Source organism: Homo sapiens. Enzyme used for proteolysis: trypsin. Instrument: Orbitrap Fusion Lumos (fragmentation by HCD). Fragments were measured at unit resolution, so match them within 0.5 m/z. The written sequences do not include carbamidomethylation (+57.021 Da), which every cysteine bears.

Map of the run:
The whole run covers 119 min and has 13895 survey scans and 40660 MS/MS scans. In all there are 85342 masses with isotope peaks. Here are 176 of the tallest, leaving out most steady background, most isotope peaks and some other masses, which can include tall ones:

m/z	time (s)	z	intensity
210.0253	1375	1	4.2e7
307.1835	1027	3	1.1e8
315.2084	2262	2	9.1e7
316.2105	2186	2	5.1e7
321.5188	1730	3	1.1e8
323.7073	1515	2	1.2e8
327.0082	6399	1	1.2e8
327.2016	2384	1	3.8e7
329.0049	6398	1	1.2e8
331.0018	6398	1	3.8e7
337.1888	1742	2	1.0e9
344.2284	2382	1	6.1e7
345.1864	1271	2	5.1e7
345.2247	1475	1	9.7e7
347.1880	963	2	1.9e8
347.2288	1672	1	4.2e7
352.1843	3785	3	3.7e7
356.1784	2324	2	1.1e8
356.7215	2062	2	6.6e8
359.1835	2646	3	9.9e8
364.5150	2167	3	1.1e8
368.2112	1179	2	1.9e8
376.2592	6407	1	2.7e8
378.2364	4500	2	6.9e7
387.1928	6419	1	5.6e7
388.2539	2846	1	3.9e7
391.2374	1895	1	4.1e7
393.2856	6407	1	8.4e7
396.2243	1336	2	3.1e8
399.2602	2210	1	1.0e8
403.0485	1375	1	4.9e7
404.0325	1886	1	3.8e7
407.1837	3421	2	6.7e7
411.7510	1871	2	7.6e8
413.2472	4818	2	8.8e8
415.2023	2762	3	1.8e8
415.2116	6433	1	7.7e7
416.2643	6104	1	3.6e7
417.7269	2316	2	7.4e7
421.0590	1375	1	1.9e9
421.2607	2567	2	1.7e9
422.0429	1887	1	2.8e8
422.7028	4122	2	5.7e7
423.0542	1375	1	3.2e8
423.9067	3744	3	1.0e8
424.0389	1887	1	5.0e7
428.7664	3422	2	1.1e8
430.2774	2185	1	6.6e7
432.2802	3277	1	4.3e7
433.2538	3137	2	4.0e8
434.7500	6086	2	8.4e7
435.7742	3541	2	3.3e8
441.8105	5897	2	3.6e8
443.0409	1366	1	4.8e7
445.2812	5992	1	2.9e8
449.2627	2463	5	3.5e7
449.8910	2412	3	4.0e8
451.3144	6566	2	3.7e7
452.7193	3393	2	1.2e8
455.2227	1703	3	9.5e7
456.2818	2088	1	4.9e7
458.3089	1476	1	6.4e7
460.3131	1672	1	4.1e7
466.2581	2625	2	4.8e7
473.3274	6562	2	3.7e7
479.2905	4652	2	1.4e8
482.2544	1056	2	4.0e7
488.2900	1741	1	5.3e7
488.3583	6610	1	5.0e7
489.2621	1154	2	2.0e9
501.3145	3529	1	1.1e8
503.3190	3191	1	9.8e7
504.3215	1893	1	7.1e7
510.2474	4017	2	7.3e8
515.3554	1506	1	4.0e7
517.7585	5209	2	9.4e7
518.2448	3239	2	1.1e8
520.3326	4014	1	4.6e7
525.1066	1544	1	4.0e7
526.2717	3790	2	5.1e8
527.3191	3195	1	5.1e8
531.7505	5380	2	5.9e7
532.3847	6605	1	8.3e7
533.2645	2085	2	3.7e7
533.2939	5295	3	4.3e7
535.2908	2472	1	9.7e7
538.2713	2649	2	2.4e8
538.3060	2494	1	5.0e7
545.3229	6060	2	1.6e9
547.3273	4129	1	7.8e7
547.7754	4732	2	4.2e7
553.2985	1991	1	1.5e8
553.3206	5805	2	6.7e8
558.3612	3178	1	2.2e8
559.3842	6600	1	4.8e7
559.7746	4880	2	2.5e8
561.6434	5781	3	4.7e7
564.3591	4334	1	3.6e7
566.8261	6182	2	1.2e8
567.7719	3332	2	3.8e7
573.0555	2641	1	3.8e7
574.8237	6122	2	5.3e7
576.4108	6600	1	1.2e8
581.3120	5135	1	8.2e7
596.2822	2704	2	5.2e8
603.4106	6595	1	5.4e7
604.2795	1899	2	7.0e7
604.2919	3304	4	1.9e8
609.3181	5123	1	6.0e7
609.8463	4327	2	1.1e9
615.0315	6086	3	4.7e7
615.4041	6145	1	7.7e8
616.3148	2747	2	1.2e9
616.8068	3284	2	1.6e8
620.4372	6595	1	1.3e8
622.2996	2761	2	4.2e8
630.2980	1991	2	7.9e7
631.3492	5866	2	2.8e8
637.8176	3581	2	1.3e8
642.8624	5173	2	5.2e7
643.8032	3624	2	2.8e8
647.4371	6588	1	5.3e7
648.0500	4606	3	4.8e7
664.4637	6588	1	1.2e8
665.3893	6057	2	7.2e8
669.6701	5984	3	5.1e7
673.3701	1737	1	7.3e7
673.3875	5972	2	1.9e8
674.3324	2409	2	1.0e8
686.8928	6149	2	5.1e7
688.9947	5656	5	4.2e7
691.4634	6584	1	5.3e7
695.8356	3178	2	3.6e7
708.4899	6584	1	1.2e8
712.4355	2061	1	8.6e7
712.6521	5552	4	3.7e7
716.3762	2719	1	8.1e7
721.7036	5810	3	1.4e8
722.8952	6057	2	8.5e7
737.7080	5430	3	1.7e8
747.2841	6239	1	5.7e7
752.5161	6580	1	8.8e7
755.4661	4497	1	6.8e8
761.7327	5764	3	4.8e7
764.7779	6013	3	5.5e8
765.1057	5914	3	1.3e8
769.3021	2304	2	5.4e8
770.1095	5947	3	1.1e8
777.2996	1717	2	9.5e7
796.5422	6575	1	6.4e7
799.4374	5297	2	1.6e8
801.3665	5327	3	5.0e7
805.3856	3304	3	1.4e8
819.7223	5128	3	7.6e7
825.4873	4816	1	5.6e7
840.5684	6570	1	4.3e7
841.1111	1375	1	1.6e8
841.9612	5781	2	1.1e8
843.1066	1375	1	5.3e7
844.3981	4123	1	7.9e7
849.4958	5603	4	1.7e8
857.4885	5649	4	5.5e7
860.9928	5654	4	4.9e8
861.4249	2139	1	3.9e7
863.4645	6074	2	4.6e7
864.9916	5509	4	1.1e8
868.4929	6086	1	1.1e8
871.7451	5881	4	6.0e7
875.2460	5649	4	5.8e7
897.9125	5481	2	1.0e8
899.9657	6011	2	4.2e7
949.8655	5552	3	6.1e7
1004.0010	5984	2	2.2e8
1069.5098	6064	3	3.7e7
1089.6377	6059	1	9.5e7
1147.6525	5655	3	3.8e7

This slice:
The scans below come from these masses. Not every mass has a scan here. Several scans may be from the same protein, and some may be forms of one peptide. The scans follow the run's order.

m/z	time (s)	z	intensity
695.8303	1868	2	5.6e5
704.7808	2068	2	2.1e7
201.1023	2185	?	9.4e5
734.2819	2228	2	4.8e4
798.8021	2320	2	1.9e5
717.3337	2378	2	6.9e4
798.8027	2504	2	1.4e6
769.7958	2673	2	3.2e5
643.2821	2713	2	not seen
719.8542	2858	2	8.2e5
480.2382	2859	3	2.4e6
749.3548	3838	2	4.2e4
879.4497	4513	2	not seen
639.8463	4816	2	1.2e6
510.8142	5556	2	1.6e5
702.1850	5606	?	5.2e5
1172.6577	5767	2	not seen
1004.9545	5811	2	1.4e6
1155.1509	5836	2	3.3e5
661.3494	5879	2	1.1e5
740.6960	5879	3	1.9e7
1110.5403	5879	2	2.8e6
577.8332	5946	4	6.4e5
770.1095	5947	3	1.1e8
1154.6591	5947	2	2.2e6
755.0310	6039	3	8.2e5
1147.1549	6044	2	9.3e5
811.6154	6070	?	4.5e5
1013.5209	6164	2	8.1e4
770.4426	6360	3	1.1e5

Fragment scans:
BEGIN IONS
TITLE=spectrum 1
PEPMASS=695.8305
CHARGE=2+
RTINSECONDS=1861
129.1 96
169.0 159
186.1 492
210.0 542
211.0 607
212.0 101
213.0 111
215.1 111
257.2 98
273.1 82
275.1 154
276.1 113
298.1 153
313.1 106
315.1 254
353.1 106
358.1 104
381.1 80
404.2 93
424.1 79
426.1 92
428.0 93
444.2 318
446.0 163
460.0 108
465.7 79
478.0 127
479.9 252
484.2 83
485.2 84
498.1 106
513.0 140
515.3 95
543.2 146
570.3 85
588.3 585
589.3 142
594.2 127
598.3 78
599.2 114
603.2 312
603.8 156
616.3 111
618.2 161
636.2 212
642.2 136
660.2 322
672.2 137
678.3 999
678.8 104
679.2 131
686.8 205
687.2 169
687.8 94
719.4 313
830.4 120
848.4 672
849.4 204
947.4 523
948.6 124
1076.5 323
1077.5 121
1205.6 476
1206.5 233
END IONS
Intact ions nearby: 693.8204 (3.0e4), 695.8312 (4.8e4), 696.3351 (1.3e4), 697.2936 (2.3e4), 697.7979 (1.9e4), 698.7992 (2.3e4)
Assignments: 276.1 = y2 +EK, 404.2 = y3 +K, 588.3 = y5 +PS, 719.4 = y6 +M, 848.4 = y7 +E, 947.4 = y8 +V, 1076.5 = y9 +E, 1205.6 = y10 +E, 603.2 = y10^2, 186.1 = b2 +GQ, 315.1 = b3 +E, 444.2 = b4 +E, 543.2 = b5 +V, 672.2 = b6 +E, 129.1 = y1-H2O, 570.3 = y5-H2O, 830.4 = y7-H2O, 169.0 = b2-NH3, 298.1 = b3-NH3, 426.1 = b4-H2O, 515.3 = a5, 686.8 = prec-H2O^2, 589.3 = y5 iso1, 849.4 = y7 iso1, 948.6 = y8 iso1, 1077.5 = y9 iso1, 1206.5 = y10 iso1
Shortlist:
  GQEEVEMPSKEK, near certain
From: Protein RRP5 homolog (PDCD11, Q14690)

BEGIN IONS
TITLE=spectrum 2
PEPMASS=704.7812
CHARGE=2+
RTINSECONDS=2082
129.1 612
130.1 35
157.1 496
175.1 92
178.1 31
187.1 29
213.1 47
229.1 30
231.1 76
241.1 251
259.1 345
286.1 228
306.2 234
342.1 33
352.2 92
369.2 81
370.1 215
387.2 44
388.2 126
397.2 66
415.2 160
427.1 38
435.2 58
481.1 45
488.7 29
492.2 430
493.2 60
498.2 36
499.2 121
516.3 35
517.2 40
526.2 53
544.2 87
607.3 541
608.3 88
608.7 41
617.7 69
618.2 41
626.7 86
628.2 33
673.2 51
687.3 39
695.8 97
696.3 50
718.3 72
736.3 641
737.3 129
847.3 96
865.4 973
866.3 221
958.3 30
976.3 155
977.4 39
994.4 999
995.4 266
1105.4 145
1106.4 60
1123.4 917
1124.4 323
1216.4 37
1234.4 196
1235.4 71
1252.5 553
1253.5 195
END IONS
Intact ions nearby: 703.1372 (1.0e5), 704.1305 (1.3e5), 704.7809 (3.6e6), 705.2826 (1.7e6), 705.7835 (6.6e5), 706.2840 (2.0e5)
Assignments: 175.1 = y1 +R, 306.2 = y2 +M, 435.2 = y3 +E, 492.2 = y4 +G, 607.3 = y5 +D, 736.3 = y6 +E, 865.4 = y7 +E, 994.4 = y8 +E, 1123.4 = y9 +E, 1252.5 = y10 +E, 626.7 = y10^2, 157.1 = b2 +GV, 286.1 = b3 +E, 415.2 = b4 +E, 544.2 = b5 +E, 673.2 = b6 +E, 1234.4 = b11, 718.3 = y6-H2O, 847.3 = y7-H2O, 976.3 = y8-H2O, 488.7 = y8-H2O^2, 1105.4 = y9-H2O, 397.2 = b4-H2O, 526.2 = b5-H2O, 1216.4 = b11-H2O, 129.1 = a2, 387.2 = a4, 516.3 = a5, 695.8 = prec-H2O^2, 493.2 = y4 iso1, 608.3 = y5 iso1, 737.3 = y6 iso1, 866.3 = y7 iso1, 995.4 = y8 iso1, 1124.4 = y9 iso1, 1253.5 = y10 iso1
Shortlist:
  GVEEEEEDGEMR, near certain
From: Small nuclear ribonucleoprotein F (SNRPF, P62306)

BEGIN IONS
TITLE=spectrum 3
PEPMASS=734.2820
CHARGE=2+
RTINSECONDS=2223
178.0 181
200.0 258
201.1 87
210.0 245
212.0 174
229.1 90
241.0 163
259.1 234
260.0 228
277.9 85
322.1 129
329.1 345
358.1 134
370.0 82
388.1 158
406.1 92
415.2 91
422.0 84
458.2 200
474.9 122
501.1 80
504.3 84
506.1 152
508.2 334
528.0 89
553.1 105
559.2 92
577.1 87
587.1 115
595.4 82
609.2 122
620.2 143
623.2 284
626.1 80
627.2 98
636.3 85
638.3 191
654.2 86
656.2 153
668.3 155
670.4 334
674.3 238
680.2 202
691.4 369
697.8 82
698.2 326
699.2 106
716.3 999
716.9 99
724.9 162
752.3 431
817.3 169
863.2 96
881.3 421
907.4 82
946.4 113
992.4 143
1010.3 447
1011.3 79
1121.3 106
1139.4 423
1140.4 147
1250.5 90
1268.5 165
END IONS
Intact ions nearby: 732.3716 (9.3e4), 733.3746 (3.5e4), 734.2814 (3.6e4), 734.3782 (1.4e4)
Assignments: 322.1 = y2 +M[Oxidation]R, 508.2 = y4 +GE, 623.2 = y5 +D, 752.3 = y6 +E, 881.3 = y7 +E, 1010.3 = y8 +E, 1139.4 = y9 +E, 1268.5 = y10 +E, 200.0 = b2 +[Carbamyl]-GV, 329.1 = b3 +E, 458.2 = b4 +E, 587.1 = b5 +E, 716.3 = b6 +E, 992.4 = y8-H2O, 1250.5 = y10-H2O, 698.2 = b6-H2O, 559.2 = a5, 699.2 = b6-H2O iso1, 1011.3 = y8 iso1, 1140.4 = y9 iso1
Shortlist:
  [Carbamyl]-GVEEEEEDGEM[Oxidation]R, very likely
From: Small nuclear ribonucleoprotein F (SNRPF, P62306)

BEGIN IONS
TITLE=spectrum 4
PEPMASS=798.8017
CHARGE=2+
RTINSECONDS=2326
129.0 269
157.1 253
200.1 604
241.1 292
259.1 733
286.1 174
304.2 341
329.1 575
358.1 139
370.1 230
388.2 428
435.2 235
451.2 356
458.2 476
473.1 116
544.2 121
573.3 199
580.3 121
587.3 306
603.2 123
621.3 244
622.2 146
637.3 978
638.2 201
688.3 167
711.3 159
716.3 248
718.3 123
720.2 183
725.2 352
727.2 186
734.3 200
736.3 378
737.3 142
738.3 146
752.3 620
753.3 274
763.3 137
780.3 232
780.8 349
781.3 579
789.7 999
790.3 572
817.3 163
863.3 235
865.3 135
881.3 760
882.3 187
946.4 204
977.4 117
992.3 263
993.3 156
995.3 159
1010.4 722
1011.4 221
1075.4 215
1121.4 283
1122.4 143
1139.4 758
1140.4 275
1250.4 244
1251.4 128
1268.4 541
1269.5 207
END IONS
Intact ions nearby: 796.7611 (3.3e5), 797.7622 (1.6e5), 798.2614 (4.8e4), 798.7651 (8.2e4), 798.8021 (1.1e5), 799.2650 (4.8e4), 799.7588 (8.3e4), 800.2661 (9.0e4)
Relative to scan 3, the neutral mass is about 129.04 Da heavier. The peaks in common include scan 3's b2, b3, b4, b5 and b6. Shifted by that mass: scan 3's y2 to 451.2 (y3 here), y4 to 637.3 (y5 here), y5 to 752.3 (y6 here), y6 to 881.3 (y7 here), y7 to 1010.4 (y8 here).
Assignments: 304.2 = y2 +RE, 451.2 = y3 +M[Oxidation], 580.3 = y4 +E, 637.3 = y5 +G, 752.3 = y6 +D, 881.3 = y7 +E, 1010.4 = y8 +E, 1139.4 = y9 +E, 1268.4 = y10 +E, 200.1 = b2 +[Carbamyl]-GV, 329.1 = b3 +E, 458.2 = b4 +E, 587.3 = b5 +E, 716.3 = b6 +E, 725.2 = b12^2, 286.1 = y2-H2O, 734.3 = y6-H2O, 863.3 = y7-H2O, 992.3 = y8-H2O, 1121.4 = y9-H2O, 1250.4 = y10-H2O, 688.3 = a6, 817.3 = a7, 789.7 = prec-H2O^2, 638.2 = y5 iso1, 753.3 = y6 iso1, 882.3 = y7 iso1, 1011.4 = y8 iso1, 1140.4 = y9 iso1, 1269.5 = y10 iso1
Shortlist:
  [Carbamyl]-GVEEEEEDGEM[Oxidation]RE, very likely
From: Small nuclear ribonucleoprotein F (SNRPF, P62306)

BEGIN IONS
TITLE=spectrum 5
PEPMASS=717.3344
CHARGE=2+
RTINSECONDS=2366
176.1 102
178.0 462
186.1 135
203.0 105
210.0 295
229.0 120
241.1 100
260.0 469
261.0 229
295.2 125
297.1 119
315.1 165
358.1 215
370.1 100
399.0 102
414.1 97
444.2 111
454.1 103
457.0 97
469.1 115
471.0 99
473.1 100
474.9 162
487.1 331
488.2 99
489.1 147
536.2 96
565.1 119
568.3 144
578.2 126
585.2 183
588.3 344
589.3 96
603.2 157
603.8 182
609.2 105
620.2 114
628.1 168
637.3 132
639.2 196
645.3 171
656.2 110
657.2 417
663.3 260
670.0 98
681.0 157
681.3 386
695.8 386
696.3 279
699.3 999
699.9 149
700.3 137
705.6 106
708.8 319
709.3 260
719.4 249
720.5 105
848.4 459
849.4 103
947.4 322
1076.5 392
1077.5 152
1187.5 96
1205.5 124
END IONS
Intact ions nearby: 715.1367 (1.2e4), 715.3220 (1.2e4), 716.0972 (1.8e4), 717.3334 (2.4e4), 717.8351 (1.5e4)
Relative to scan 1, this peptide measures about 43.01 Da heavier. The peaks in common include scan 1's y5, y6, y7, y8, y9 and y10. Moved by the same mass: that scan's b2 to 229.0, b3 to 358.1, b4 to 487.1.
Assignments: 588.3 = y5, 719.4 = y6 +M, 848.4 = y7 +E, 947.4 = y8 +V, 1076.5 = y9 +E, 1205.5 = y10 +E, 229.0 = b2 +[Carbamyl]-GQ, 358.1 = b3 +E, 487.1 = b4 +E, 469.1 = b4-H2O, 568.3 = b5-H2O, 708.8 = prec-H2O^2, 488.2 = b4 iso1, 589.3 = y5 iso1, 720.5 = y6 iso1, 849.4 = y7 iso1, 1077.5 = y9 iso1
Shortlist:
  [Carbamyl]-GQEEVEMPSKEK, toss-up
From: Protein RRP5 homolog (PDCD11, Q14690), if the peptide is right

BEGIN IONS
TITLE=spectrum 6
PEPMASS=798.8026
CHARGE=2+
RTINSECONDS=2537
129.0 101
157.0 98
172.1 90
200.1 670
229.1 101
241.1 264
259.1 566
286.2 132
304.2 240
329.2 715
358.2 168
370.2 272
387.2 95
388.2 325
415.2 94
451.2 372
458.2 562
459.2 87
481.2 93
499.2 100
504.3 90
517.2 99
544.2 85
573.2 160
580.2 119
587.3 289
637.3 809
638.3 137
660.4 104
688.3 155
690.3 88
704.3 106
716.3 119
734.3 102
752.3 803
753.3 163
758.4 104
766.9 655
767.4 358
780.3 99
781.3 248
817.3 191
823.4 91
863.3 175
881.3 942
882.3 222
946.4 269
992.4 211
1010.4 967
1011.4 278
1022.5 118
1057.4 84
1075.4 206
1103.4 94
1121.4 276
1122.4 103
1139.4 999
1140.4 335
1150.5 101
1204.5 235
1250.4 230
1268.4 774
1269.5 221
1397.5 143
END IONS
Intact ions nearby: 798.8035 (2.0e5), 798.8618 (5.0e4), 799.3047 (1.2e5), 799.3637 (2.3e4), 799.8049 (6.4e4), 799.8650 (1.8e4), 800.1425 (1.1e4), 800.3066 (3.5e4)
Same precursor as scan 4, but 4 min later. Recurring here: scan 4's y3, y4, y5, y6, y7, y8, y9 and y10.
Assignments: 304.2 = y2 +RE, 451.2 = y3 +M[Oxidation], 580.2 = y4 +E, 637.3 = y5 +G, 752.3 = y6 +D, 881.3 = y7 +E, 1010.4 = y8 +E, 1139.4 = y9 +E, 1268.4 = y10 +E, 1397.5 = y11 +E, 200.1 = b2 +[Carbamyl]-GV, 329.2 = b3 +E, 458.2 = b4 +E, 587.3 = b5 +E, 716.3 = b6 +E, 286.2 = y2-H2O, 734.3 = y6-H2O, 863.3 = y7-H2O, 992.4 = y8-H2O, 1121.4 = y9-H2O, 1250.4 = y10-H2O, 172.1 = a2, 688.3 = a6, 817.3 = a7, 459.2 = b4 iso1, 638.3 = y5 iso1, 753.3 = y6 iso1, 882.3 = y7 iso1, 1011.4 = y8 iso1, 1140.4 = y9 iso1, 1269.5 = y10 iso1
Shortlist:
  [Carbamyl]-GVEEEEEDGEM[Oxidation]RE, very likely
From: Small nuclear ribonucleoprotein F (SNRPF, P62306)

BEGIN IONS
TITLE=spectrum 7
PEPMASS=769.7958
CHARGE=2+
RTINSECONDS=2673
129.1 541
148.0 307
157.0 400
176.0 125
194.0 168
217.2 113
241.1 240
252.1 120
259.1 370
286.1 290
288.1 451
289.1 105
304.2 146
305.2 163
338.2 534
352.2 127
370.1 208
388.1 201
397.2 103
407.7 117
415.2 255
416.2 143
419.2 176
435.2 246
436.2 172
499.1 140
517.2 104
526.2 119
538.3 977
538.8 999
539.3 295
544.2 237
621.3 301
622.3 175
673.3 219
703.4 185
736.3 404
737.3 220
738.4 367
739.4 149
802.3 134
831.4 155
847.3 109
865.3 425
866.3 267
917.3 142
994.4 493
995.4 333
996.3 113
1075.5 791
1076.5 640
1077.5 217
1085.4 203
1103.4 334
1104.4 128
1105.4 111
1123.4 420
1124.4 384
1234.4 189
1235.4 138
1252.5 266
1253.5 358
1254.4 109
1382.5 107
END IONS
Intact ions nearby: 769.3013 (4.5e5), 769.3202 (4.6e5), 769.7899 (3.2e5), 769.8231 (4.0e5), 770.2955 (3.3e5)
Assignments: 148.0 = y1 +E, 304.2 = y2 +R, 435.2 = y3 +M, 621.3 = y5 +GE, 736.3 = y6 +D, 865.3 = y7 +E, 994.4 = y8 +E, 1123.4 = y9 +E, 1252.5 = y10 +E, 157.0 = b2 +GV, 286.1 = b3 +E, 415.2 = b4 +E, 544.2 = b5 +E, 673.3 = b6 +E, 802.3 = b7 +E, 917.3 = b8 +D, 1103.4 = b10 +GE, 1234.4 = b11 +M, 847.3 = y7-H2O, 397.2 = b4-H2O, 526.2 = b5-H2O, 1085.4 = b10-H2O, 129.1 = a2, 737.3 = y6 iso1, 866.3 = y7 iso1, 995.4 = y8 iso1, 1104.4 = b10 iso1
Shortlist:
  GVEEEEEDGEMRE with an M+1 precursor, toss-up
  GVEEEEEDGEMR[Deamidated]E, long shot
From: Small nuclear ribonucleoprotein F (SNRPF, P62306)

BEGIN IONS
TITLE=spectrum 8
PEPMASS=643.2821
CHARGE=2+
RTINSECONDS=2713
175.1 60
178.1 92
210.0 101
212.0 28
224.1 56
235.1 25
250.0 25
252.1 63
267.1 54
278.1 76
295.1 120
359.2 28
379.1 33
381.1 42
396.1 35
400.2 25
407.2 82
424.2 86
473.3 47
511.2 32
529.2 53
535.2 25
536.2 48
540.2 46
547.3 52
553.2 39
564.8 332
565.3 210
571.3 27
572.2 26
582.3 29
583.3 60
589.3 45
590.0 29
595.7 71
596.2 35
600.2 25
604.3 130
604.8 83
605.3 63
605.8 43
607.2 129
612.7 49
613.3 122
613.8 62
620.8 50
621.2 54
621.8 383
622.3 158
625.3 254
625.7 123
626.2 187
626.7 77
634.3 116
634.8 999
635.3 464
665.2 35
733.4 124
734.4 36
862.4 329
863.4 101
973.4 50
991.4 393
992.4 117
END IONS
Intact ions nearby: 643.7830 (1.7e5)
Assignments: 175.1 = y1 +R, 359.2 = y3 +AL, 473.3 = y4 +N, 604.3 = y5 +M, 733.4 = y6 +E, 862.4 = y7 +E, 991.4 = y8 +E, 564.8 = y9^2 +H, 295.1 = b2 +[Carbamyl]-NH, 424.2 = b3 +E, 553.2 = b4 +E, 973.4 = y8-H2O, 278.1 = b2-NH3, 407.2 = b3-NH3, 535.2 = b4-H2O, 536.2 = b4-NH3, 665.2 = b5-NH3, 267.1 = a2, 396.1 = a3, 634.3 = prec-H2O^2, 734.4 = y6 iso1, 863.4 = y7 iso1, 992.4 = y8 iso1
Shortlist:
  [Carbamyl]-NHEEEMNALR, very likely
From: Keratin, type I cytoskeletal 14 (KRT14, P02533) (or a close relative), a common contaminant

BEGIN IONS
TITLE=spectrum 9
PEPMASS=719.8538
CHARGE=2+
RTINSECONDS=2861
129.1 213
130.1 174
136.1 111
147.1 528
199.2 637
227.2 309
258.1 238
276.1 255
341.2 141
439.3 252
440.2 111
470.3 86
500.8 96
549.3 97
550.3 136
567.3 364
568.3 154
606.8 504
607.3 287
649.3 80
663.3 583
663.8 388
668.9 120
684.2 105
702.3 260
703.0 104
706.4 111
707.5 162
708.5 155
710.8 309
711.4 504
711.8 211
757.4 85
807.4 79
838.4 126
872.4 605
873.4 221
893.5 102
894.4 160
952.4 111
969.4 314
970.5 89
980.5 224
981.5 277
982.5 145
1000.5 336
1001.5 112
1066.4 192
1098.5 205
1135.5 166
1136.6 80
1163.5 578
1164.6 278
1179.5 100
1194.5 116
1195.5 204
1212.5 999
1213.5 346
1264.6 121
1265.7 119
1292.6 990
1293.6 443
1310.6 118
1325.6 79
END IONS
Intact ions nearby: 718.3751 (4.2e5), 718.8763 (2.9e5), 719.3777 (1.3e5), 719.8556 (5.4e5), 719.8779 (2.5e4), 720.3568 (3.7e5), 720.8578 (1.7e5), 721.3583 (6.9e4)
Assignments: 147.1 = y1 +K, 276.1 = y2 +E, 439.3 = y3 +Y, 567.3 = y4 +Q, 838.4 = y6 +RD, 969.4 = y7 +M, 1098.5 = y8 +E, 1212.5 = y9 +N, 606.8 = y9^2, 1325.6 = y10 +L, 663.3 = y10^2, 227.2 = b2 +IL, 341.2 = b3 +N, 470.3 = b4 +E, 757.4 = b6 +MR, 872.4 = b7 +D, 1000.5 = b8 +Q, 500.8 = b8^2, 1163.5 = b9 +Y, 1292.6 = b10 +E, 129.1 = y1-H2O, 258.1 = y2-H2O, 952.4 = y7-NH3, 1194.5 = y9-H2O, 1195.5 = y9-NH3, 199.2 = a2, 1135.5 = a9, 1264.6 = a10, 710.8 = prec-H2O^2, 136.1 = imm(Y), 568.3 = y4 iso1, 873.4 = b7 iso1, 970.5 = y7 iso1, 1001.5 = b8 iso1, 1164.6 = b9 iso1, 1213.5 = y9 iso1, 1293.6 = b10 iso1
Shortlist:
  ILNEMRDQYEK, near certain
From: Keratin, type I cytoskeletal 14 (KRT14, P02533) (or a close relative), a common contaminant

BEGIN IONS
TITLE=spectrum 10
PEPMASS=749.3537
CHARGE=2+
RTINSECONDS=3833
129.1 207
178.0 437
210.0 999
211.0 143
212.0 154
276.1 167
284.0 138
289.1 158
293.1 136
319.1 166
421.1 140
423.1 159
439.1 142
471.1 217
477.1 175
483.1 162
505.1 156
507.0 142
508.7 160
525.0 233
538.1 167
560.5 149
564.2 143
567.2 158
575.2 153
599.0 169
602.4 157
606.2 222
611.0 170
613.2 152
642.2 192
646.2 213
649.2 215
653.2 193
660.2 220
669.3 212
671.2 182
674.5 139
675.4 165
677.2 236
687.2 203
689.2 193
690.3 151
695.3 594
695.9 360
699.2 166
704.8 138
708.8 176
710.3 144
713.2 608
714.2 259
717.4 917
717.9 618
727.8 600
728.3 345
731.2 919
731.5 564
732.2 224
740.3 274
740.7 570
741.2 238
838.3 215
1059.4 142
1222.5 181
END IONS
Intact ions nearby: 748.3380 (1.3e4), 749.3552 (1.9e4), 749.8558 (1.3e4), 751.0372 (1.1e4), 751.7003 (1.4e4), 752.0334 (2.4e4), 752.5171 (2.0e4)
Assignments: nothing assigned
Shortlist: no peptide assigned

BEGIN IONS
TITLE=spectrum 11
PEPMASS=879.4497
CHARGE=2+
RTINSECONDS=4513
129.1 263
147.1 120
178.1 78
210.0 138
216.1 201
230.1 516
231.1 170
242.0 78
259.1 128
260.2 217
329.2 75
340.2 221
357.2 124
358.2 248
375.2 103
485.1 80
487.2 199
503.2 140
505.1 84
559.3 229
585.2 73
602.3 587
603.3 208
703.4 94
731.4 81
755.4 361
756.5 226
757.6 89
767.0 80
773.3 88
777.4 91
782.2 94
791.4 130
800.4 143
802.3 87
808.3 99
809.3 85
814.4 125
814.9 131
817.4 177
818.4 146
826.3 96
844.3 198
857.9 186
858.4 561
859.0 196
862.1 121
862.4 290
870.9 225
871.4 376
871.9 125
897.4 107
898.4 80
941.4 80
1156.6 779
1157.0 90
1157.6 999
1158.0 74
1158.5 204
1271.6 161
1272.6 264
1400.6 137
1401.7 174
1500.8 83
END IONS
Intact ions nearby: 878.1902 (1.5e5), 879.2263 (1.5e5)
Assignments: 147.1 = y1 +K, 260.2 = y2 +I, 375.2 = y3 +D, 503.2 = y4 +Q, 703.4 = y6 +SI, 817.4 = y7 +N, 1156.6 = y10 +PEI, 1271.6 = y11 +D, 1400.6 = y12 +E, 814.9 = y14^2 +KV, 259.1 = b2 +[Carbamyl]-SK, 358.2 = b3 +V, 487.2 = b4 +E, 602.3 = b5 +D, 941.4 = b8 +PEI, 129.1 = y1-H2O, 357.2 = y3-H2O, 485.1 = y4-H2O, 242.0 = b2-NH3, 340.2 = b3-H2O, 585.2 = b5-NH3, 800.4 = y7-NH3 or a7, 871.4 = prec-NH3^2, 603.3 = b5 iso1
Shortlist:
  [Carbamyl]-SKVEDPEINSIQDIK, likely
From: Protein RRP5 homolog (PDCD11, Q14690), if the peptide is right

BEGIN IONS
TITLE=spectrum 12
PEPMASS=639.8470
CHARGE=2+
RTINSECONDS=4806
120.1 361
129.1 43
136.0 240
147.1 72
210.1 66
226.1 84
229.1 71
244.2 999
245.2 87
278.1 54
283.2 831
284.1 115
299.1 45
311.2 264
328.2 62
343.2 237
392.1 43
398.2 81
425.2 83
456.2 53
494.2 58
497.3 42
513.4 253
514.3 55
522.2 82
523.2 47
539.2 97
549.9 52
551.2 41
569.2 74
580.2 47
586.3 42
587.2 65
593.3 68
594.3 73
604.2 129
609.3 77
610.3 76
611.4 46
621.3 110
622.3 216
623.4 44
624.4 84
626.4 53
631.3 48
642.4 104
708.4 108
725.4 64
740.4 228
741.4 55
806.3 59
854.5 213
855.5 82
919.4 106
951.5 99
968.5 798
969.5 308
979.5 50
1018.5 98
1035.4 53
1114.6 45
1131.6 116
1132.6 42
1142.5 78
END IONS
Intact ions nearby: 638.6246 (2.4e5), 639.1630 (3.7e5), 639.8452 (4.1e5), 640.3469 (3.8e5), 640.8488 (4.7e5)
Assignments: 147.1 = y1 +K, 244.2 = y2 +P, 343.2 = y3 +V, 456.2 = y4 +L, 513.4 = y5 +G, 740.4 = y7 +VQ, 854.5 = y8 +N, 968.5 = y9 +N, 1131.6 = y10 +Y, 311.2 = b2 +FY, 425.2 = b3 +N, 539.2 = b4 +N, 1035.4 = b9, 1132.6 = b10 +P, 129.1 = y1-H2O, 226.1 = y2-H2O, 624.4 = y6-NH3, 951.5 = y9-NH3, 522.2 = b4-NH3, 621.3 = b5-NH3, 806.3 = b7-NH3, 919.4 = b8-NH3, 1018.5 = b9-NH3, 283.2 = a2, 136.0 = imm(Y), 514.3 = y5 iso1, 741.4 = y7 iso1, 855.5 = y8 iso1, 969.5 = y9 iso1
Shortlist:
  FYNNVQGLVPK, near certain
From: Protein RRP5 homolog (PDCD11, Q14690)

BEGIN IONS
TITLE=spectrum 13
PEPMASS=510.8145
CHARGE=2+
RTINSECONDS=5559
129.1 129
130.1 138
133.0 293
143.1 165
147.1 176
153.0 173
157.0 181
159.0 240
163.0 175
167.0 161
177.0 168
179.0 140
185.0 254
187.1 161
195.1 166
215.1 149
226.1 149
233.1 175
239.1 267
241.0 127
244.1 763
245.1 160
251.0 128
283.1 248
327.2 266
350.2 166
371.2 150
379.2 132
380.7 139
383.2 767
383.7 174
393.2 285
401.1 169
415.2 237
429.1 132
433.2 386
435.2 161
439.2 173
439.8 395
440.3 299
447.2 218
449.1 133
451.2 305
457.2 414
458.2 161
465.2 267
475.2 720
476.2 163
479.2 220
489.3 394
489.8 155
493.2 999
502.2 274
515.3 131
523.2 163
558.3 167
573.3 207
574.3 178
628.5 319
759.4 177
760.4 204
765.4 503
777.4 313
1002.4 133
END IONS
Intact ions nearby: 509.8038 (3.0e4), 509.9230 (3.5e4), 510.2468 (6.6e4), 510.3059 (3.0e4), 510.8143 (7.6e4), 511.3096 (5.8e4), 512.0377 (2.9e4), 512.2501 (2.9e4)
Assignments: 147.1 = y1 +K, 244.1 = y2 +P, 515.3 = y5 +SLA, 628.5 = y6 +L, 765.4 = y7 +H, 383.2 = y7^2, 439.8 = y8^2 +I, 143.1 = b1 +[Carbamyl]-V, 393.2 = b3 +IH, 777.4 = b7, 129.1 = y1-H2O, 130.1 = y1-NH3, 226.1 = y2-H2O, 759.4 = b7-H2O
Shortlist:
  [Carbamyl]-VIHLSLAPK, likely
From: Protein RRP5 homolog (PDCD11, Q14690), if the peptide is right

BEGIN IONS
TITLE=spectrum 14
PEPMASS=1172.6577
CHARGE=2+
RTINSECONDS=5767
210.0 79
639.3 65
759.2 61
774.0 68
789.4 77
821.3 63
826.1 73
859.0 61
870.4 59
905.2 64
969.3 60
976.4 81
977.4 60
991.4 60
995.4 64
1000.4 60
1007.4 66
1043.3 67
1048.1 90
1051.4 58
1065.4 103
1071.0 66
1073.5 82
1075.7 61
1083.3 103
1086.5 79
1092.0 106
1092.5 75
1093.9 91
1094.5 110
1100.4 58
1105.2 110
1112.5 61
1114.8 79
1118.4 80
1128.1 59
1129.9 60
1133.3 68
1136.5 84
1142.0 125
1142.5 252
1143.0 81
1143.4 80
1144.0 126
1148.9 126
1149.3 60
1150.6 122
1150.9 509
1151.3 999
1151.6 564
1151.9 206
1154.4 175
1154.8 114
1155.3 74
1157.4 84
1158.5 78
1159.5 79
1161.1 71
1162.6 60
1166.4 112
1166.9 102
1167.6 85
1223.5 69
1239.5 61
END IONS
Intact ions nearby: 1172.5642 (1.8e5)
Assignments: nothing assigned
Shortlist: unassigned

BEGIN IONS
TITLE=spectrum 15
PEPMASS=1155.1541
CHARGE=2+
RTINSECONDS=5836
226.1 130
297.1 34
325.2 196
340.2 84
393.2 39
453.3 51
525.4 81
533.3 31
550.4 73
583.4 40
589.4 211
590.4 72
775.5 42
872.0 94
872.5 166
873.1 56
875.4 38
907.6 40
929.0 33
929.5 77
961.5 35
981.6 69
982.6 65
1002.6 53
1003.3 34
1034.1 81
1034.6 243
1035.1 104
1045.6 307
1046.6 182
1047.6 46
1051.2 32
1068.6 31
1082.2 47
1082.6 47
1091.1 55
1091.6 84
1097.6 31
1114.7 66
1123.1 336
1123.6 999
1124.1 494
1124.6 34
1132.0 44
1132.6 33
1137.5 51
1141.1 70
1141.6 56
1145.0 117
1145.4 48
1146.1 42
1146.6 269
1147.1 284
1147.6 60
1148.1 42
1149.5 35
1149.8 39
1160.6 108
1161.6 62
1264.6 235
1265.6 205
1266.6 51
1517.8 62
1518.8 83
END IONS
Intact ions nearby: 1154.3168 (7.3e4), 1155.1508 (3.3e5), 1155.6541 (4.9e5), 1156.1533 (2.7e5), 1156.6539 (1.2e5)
Assignments: 393.2 = y3 +M[Oxidation]VK, 589.4 = y5 +PV, 875.4 = y8 +TGK, 1045.6 = y10 +GL, 1034.1 = y19^2, 1264.6 = b11, 1141.6 = y11-H2O, 226.1 = b2-H2O, 550.4 = b5-H2O, 775.5 = b7-H2O, 872.5 = b8-H2O, 1132.6 = b10-H2O, 1517.8 = b14-H2O, 1518.8 = b14-NH3, 1147.1 = prec-NH3^2, 590.4 = y5 iso1, 1046.6 = y10 iso1, 1265.6 = b11 iso1
Shortlist:
  [Carbamyl]-SLPLNPKPFLNGLTGKPVM[Oxidation]VK, toss-up
From: Small nuclear ribonucleoprotein F (SNRPF, P62306), if the peptide is right

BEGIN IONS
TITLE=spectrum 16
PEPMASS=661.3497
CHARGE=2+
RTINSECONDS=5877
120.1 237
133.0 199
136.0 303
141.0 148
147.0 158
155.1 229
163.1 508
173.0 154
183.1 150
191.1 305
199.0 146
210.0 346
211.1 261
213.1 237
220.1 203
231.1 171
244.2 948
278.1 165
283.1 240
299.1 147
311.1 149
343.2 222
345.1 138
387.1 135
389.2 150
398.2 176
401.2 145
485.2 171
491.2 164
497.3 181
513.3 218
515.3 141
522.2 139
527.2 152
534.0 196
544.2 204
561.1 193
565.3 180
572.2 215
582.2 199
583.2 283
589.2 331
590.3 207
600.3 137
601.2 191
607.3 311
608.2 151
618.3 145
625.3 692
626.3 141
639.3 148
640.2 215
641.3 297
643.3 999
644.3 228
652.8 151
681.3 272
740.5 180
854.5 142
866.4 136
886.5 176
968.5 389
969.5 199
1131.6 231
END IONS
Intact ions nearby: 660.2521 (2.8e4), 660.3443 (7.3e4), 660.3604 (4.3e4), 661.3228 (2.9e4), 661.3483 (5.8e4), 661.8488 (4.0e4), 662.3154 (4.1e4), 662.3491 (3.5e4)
Against scan 12, the neutral mass is about 43.01 Da heavier. Shared peaks include scan 12's y1, y2, y3, y5, y7, y8, y9 and y10. Shifted by that mass: scan 12's b4 to 582.2.
Assignments: 147.0 = y1 +K, 244.2 = y2 +P, 343.2 = y3 +V, 513.3 = y5 +GL, 641.3 = y6 +Q, 740.5 = y7 +V, 854.5 = y8 +N, 968.5 = y9 +N, 1131.6 = y10 +Y, 191.1 = b1 +[Carbamyl]-F, 582.2 = b4 +YNN, 681.3 = b5 +V, 866.4 = b7 +QG, 565.3 = b4-NH3, 163.1 = a1, 120.1 = imm(F), 136.0 = imm(Y), 969.5 = y9 iso1
Shortlist:
  [Carbamyl]-FYNNVQGLVPK, very likely
From: Protein RRP5 homolog (PDCD11, Q14690)

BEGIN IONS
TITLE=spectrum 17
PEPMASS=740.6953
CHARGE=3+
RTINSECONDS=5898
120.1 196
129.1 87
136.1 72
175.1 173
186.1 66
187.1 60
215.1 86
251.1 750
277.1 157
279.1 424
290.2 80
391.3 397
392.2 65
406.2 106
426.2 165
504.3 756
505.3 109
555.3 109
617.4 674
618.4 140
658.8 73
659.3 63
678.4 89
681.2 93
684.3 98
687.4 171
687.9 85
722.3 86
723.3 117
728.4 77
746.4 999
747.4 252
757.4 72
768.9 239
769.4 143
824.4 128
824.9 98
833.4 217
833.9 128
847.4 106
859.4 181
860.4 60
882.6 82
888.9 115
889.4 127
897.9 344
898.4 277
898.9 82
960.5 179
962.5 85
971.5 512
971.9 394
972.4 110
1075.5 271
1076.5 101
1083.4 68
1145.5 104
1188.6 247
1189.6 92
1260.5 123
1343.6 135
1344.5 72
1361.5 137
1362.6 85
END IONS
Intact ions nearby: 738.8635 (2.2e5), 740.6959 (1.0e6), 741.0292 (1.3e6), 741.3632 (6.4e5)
Assignments: 175.1 = y1 +R, 290.2 = y2 +D, 391.3 = y3 +T, 504.3 = y4 +I, 617.4 = y5 +I, 746.4 = y6 +E, 960.5 = y8 +TI, 1075.5 = y9 +D, 1188.6 = y10 +I, 658.8 = y11^2 +K, 687.4 = y12^2 +G, 768.9 = y13^2 +Y, 833.4 = y14^2 +E, 897.9 = y15^2 +E, 971.5 = y16^2 +F, 279.1 = b2 +DY, 426.2 = b3 +F, 555.3 = b4 +E, 684.3 = b5 +E, 847.4 = b6 +Y, 1145.5 = b9 +GKI, 1260.5 = b10 +D, 1361.5 = b11 +T, 681.2 = b11^2, 728.4 = y6-H2O, 678.4 = y12-H2O^2, 824.4 = y14-H2O^2, 888.9 = y15-H2O^2, 962.5 = y16-H2O^2, 1343.6 = b11-H2O, 251.1 = a2, 120.1 = imm(F), 136.1 = imm(Y), 392.2 = y3 iso1, 505.3 = y4 iso1, 618.4 = y5 iso1, 747.4 = y6 iso1, 1076.5 = y9 iso1, 1189.6 = y10 iso1, 1362.6 = b11 iso1
Shortlist:
  DYFEEYGKIDTIEIITDR, near certain
From: Heterogeneous nuclear ribonucleoproteins A2/B1 (HNRNPA2B1, P22626)

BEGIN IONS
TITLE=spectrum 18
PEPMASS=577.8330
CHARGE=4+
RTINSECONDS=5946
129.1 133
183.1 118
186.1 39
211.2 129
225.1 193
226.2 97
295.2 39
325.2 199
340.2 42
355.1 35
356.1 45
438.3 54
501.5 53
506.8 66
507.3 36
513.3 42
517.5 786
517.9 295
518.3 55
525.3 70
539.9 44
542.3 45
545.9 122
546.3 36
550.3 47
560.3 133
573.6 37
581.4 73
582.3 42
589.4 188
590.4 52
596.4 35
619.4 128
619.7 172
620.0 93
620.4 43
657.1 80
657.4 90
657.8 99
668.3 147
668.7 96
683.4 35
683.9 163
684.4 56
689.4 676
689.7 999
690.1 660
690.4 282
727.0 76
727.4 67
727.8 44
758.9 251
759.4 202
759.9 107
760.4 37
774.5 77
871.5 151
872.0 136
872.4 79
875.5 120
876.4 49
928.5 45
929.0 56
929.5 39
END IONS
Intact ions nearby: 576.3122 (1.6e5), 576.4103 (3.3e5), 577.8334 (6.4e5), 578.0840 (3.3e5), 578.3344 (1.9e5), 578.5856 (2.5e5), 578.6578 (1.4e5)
Assignments: 589.4 = y5, 295.2 = y5^2, 875.5 = y8 +TGK, 438.3 = y8^2, 872.0 = y16^2, 928.5 = y17^2 +N, 619.7 = y17^3, 657.4 = y18^3 +L, 689.7 = y19^3 +P, 340.2 = b3 +[Acetyl]-SLP, 129.1 = y1-H2O, 225.1 = b2-H2O, 550.3 = b5-NH3, 758.9 = y14^2 or b14-H2O^2, 590.4 = y5 iso1, 876.4 = y8 iso1
Shortlist:
  [Acetyl]-SLPLNPKPFLNGLTGKPVM[Oxidation]VK, near certain
From: Small nuclear ribonucleoprotein F (SNRPF, P62306)

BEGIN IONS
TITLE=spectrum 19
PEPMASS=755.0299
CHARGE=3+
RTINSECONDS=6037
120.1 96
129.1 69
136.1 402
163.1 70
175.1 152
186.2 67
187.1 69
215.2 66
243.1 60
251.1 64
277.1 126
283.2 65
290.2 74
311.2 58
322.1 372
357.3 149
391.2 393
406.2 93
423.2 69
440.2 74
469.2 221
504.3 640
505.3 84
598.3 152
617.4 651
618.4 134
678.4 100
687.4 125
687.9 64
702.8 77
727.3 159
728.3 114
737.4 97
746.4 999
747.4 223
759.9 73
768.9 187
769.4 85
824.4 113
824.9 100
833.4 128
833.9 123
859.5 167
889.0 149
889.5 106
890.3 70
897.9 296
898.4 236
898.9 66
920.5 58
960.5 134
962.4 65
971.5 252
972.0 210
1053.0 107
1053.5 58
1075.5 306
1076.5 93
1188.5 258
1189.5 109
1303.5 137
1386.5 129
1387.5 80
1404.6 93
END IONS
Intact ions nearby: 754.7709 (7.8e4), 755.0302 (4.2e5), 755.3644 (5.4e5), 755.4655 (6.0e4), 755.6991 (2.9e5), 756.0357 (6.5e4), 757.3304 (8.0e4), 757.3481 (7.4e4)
Relative to scan 17, the neutral mass is about 43.00 Da heavier. Recurring here: scan 17's y5, y6, y8, y12^2, y13^2, y14^2, y15^2 and y16^2. Moved by the same mass: that scan's b2 to 322.1, b3 to 469.2, b4 to 598.3, b5 to 727.3, b9 to 1188.5.
Assignments: 175.1 = y1 +R, 290.2 = y2 +D, 391.2 = y3 +T, 504.3 = y4 +I, 617.4 = y5 +I, 746.4 = y6 +E, 859.5 = y7 +I, 960.5 = y8 +T, 687.4 = y12^2, 768.9 = y13^2 +Y, 833.4 = y14^2 +E, 897.9 = y15^2 +E, 971.5 = y16^2 +F, 1053.0 = y17^2 +Y, 322.1 = b2 +[Carbamyl]-DY, 469.2 = b3 +F, 598.3 = b4 +E, 727.3 = b5 +E, 1188.5 = b9, 1303.5 = b10 +D, 1404.6 = b11 +T, 702.8 = b11^2, 678.4 = y12-H2O^2, 889.0 = y15-H2O^2, 962.4 = y16-H2O^2, 1075.5 = b8 or y9, 120.1 = imm(F), 136.1 = imm(Y), 505.3 = y4 iso1, 618.4 = y5 iso1, 747.4 = y6 iso1, 1189.5 = b9 iso1
Shortlist:
  [Carbamyl]-DYFEEYGKIDTIEIITDR, very likely
From: Heterogeneous nuclear ribonucleoproteins A2/B1 (HNRNPA2B1, P22626)

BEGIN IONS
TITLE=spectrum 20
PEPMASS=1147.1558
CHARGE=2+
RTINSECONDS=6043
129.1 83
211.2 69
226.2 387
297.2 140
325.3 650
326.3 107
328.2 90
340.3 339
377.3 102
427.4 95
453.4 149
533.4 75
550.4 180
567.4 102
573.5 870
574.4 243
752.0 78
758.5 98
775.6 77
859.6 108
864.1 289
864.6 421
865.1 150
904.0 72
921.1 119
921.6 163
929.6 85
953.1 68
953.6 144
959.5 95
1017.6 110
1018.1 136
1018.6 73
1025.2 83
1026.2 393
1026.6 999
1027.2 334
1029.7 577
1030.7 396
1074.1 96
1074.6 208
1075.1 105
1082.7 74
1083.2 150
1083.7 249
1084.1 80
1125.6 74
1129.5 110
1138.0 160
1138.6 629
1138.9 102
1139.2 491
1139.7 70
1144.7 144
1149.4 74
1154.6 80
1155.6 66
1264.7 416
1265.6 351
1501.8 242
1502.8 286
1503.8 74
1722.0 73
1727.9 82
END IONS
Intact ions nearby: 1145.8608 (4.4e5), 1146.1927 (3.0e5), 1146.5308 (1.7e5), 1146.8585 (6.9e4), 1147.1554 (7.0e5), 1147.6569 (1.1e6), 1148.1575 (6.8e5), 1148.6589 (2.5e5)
Assignments: nothing assigned
Shortlist: no peptide assigned

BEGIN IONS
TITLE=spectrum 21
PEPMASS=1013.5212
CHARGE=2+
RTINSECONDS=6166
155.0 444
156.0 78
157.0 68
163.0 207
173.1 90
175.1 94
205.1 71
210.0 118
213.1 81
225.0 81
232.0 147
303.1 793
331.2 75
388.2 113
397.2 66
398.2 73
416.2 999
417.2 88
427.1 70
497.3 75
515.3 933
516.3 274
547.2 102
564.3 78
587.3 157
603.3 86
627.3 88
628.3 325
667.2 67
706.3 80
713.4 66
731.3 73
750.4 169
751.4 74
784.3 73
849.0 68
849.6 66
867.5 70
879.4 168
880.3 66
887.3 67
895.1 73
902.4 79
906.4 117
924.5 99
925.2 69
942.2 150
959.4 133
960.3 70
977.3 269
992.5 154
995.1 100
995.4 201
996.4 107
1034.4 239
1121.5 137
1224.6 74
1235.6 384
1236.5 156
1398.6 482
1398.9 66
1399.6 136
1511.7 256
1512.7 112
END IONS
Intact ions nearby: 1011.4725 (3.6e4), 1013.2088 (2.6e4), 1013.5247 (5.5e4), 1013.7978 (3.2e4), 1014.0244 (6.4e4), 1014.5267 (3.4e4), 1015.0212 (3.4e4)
Assignments: 388.2 = y4, 516.3 = y5 +Q, 587.3 = y6 +A, 750.4 = y7 +Y, 879.4 = y8 +E, 992.5 = y9 +I, 1121.5 = y10 +E, 1235.6 = y11 +N, 1398.6 = y12 +Y, 1511.7 = y13 +L, 232.0 = b2 +[Carbamyl]-GM, 303.1 = b3 +A, 416.2 = b4 +L, 515.3 = b5 +V, 628.3 = b6 +L, 1034.4 = b9 +YNE, 398.2 = b4-H2O, 497.3 = b5-H2O, 887.3 = b8-H2O, 417.2 = b4 iso1, 751.4 = y7 iso1, 880.3 = y8 iso1, 1236.5 = y11 iso1, 1512.7 = y13 iso1
Shortlist:
  [Carbamyl]-GMALVLYNEIEYAQAAVK, very likely
From: Msx2-interacting protein (SPEN, Q96T58)

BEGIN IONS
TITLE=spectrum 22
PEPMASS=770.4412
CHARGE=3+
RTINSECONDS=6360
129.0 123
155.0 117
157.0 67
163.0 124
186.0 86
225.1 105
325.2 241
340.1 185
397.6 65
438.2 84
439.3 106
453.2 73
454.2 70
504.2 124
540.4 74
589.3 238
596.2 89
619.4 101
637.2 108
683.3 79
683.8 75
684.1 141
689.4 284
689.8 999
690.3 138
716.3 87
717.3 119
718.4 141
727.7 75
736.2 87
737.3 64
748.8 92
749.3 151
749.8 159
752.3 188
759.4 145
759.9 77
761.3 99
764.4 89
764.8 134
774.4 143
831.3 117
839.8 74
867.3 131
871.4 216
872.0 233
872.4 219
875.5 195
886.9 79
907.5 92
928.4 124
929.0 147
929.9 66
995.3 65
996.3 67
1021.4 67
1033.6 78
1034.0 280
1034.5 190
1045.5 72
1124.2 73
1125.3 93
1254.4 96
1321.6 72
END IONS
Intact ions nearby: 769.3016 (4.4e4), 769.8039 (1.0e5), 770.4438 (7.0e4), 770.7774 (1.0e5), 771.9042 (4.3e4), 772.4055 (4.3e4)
Compared with scan 18, the neutral mass is about 1.00 Da heavier. The peaks in common include that scan's y5, y8, y8^2, y16^2, y17^3 and y19^3.
Assignments: 589.3 = y5, 717.3 = y6 +K, 774.4 = y7 +G, 875.5 = y8 +T, 438.2 = y8^2, 1045.5 = y10 +GL, 872.0 = y16^2, 929.0 = y17^2 +N, 619.4 = y17^3, 1034.0 = y19^2 +PL, 689.8 = y19^3, 1321.6 = b12, 718.4 = b13^2 +L, 129.0 = y1-H2O, 872.4 = b8-H2O, 540.4 = a5, 637.2 = y12^2 or a6, 759.4 = y14^2 or b14-H2O^2, 764.8 = prec-H2O^3
Shortlist:
  [Carbamyl]-SLPLNPKPFLNGLTGKPVM[Oxidation]VK, very likely
From: Small nuclear ribonucleoprotein F (SNRPF, P62306)

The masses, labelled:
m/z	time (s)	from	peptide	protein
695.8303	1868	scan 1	GQEEVEMPSKEK	PDCD11
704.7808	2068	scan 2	GVEEEEEDGEMR	SNRPF
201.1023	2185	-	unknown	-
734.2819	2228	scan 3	[Carbamyl]-GVEEEEEDGEM[Oxidation]R	SNRPF
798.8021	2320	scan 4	[Carbamyl]-GVEEEEEDGEM[Oxidation]RE	SNRPF
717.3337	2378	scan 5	[Carbamyl]-GQEEVEMPSKEK (uncertain)	PDCD11, if the peptide is right
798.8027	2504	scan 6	[Carbamyl]-GVEEEEEDGEM[Oxidation]RE	SNRPF
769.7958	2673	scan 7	GVEEEEEDGEMRE with an M+1 precursor (uncertain)	SNRPF
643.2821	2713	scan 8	[Carbamyl]-NHEEEMNALR	KRT14 (or a close relative), a contaminant
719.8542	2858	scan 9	ILNEMRDQYEK	KRT14 (or a close relative), a contaminant
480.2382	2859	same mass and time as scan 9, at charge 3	ILNEMRDQYEK	KRT14 (or a close relative), a contaminant
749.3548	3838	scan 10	unknown	-
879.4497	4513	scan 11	[Carbamyl]-SKVEDPEINSIQDIK (uncertain)	PDCD11, if the peptide is right
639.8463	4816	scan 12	FYNNVQGLVPK	PDCD11
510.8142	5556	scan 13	[Carbamyl]-VIHLSLAPK (uncertain)	PDCD11, if the peptide is right
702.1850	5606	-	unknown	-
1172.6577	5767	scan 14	unknown	-
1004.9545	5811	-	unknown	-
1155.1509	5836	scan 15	[Carbamyl]-SLPLNPKPFLNGLTGKPVM[Oxidation]VK (only a guess)	SNRPF, if the peptide is right
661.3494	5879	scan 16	[Carbamyl]-FYNNVQGLVPK	PDCD11
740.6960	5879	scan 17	DYFEEYGKIDTIEIITDR	HNRNPA2B1
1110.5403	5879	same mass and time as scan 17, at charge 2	DYFEEYGKIDTIEIITDR	HNRNPA2B1
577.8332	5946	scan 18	[Acetyl]-SLPLNPKPFLNGLTGKPVM[Oxidation]VK	SNRPF
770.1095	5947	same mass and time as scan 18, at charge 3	[Acetyl]-SLPLNPKPFLNGLTGKPVM[Oxidation]VK	SNRPF
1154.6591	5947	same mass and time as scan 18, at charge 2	[Acetyl]-SLPLNPKPFLNGLTGKPVM[Oxidation]VK	SNRPF
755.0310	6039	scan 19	[Carbamyl]-DYFEEYGKIDTIEIITDR	HNRNPA2B1
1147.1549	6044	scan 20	unknown	-
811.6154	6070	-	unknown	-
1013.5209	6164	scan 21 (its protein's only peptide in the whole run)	[Carbamyl]-GMALVLYNEIEYAQAAVK	SPEN (rests on one peptide)
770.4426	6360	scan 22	[Carbamyl]-SLPLNPKPFLNGLTGKPVM[Oxidation]VK	SNRPF

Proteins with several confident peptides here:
- Scans 1, 12 and 16: 2 peptides of Protein RRP5 homolog (PDCD11, Q14690). These scans cover residues 561-571 and 1446-1457 of its 1871 residues. Scans 5, 11 and 13 may belong here too.
- Scans 2, 3, 4, 6, 7, 18 and 22: 3 peptides of Small nuclear ribonucleoprotein F (SNRPF, P62306). These scans cover residues 2-22 and 74-86 of its 86 residues. Scan 15 may belong here too.
- Scans 8 and 9: 2 peptides of Keratin, type I cytoskeletal 14 (KRT14, P02533), a common contaminant. These scans cover residues 252-261 and 283-293 of its 472 residues. Each could also come from a close relative.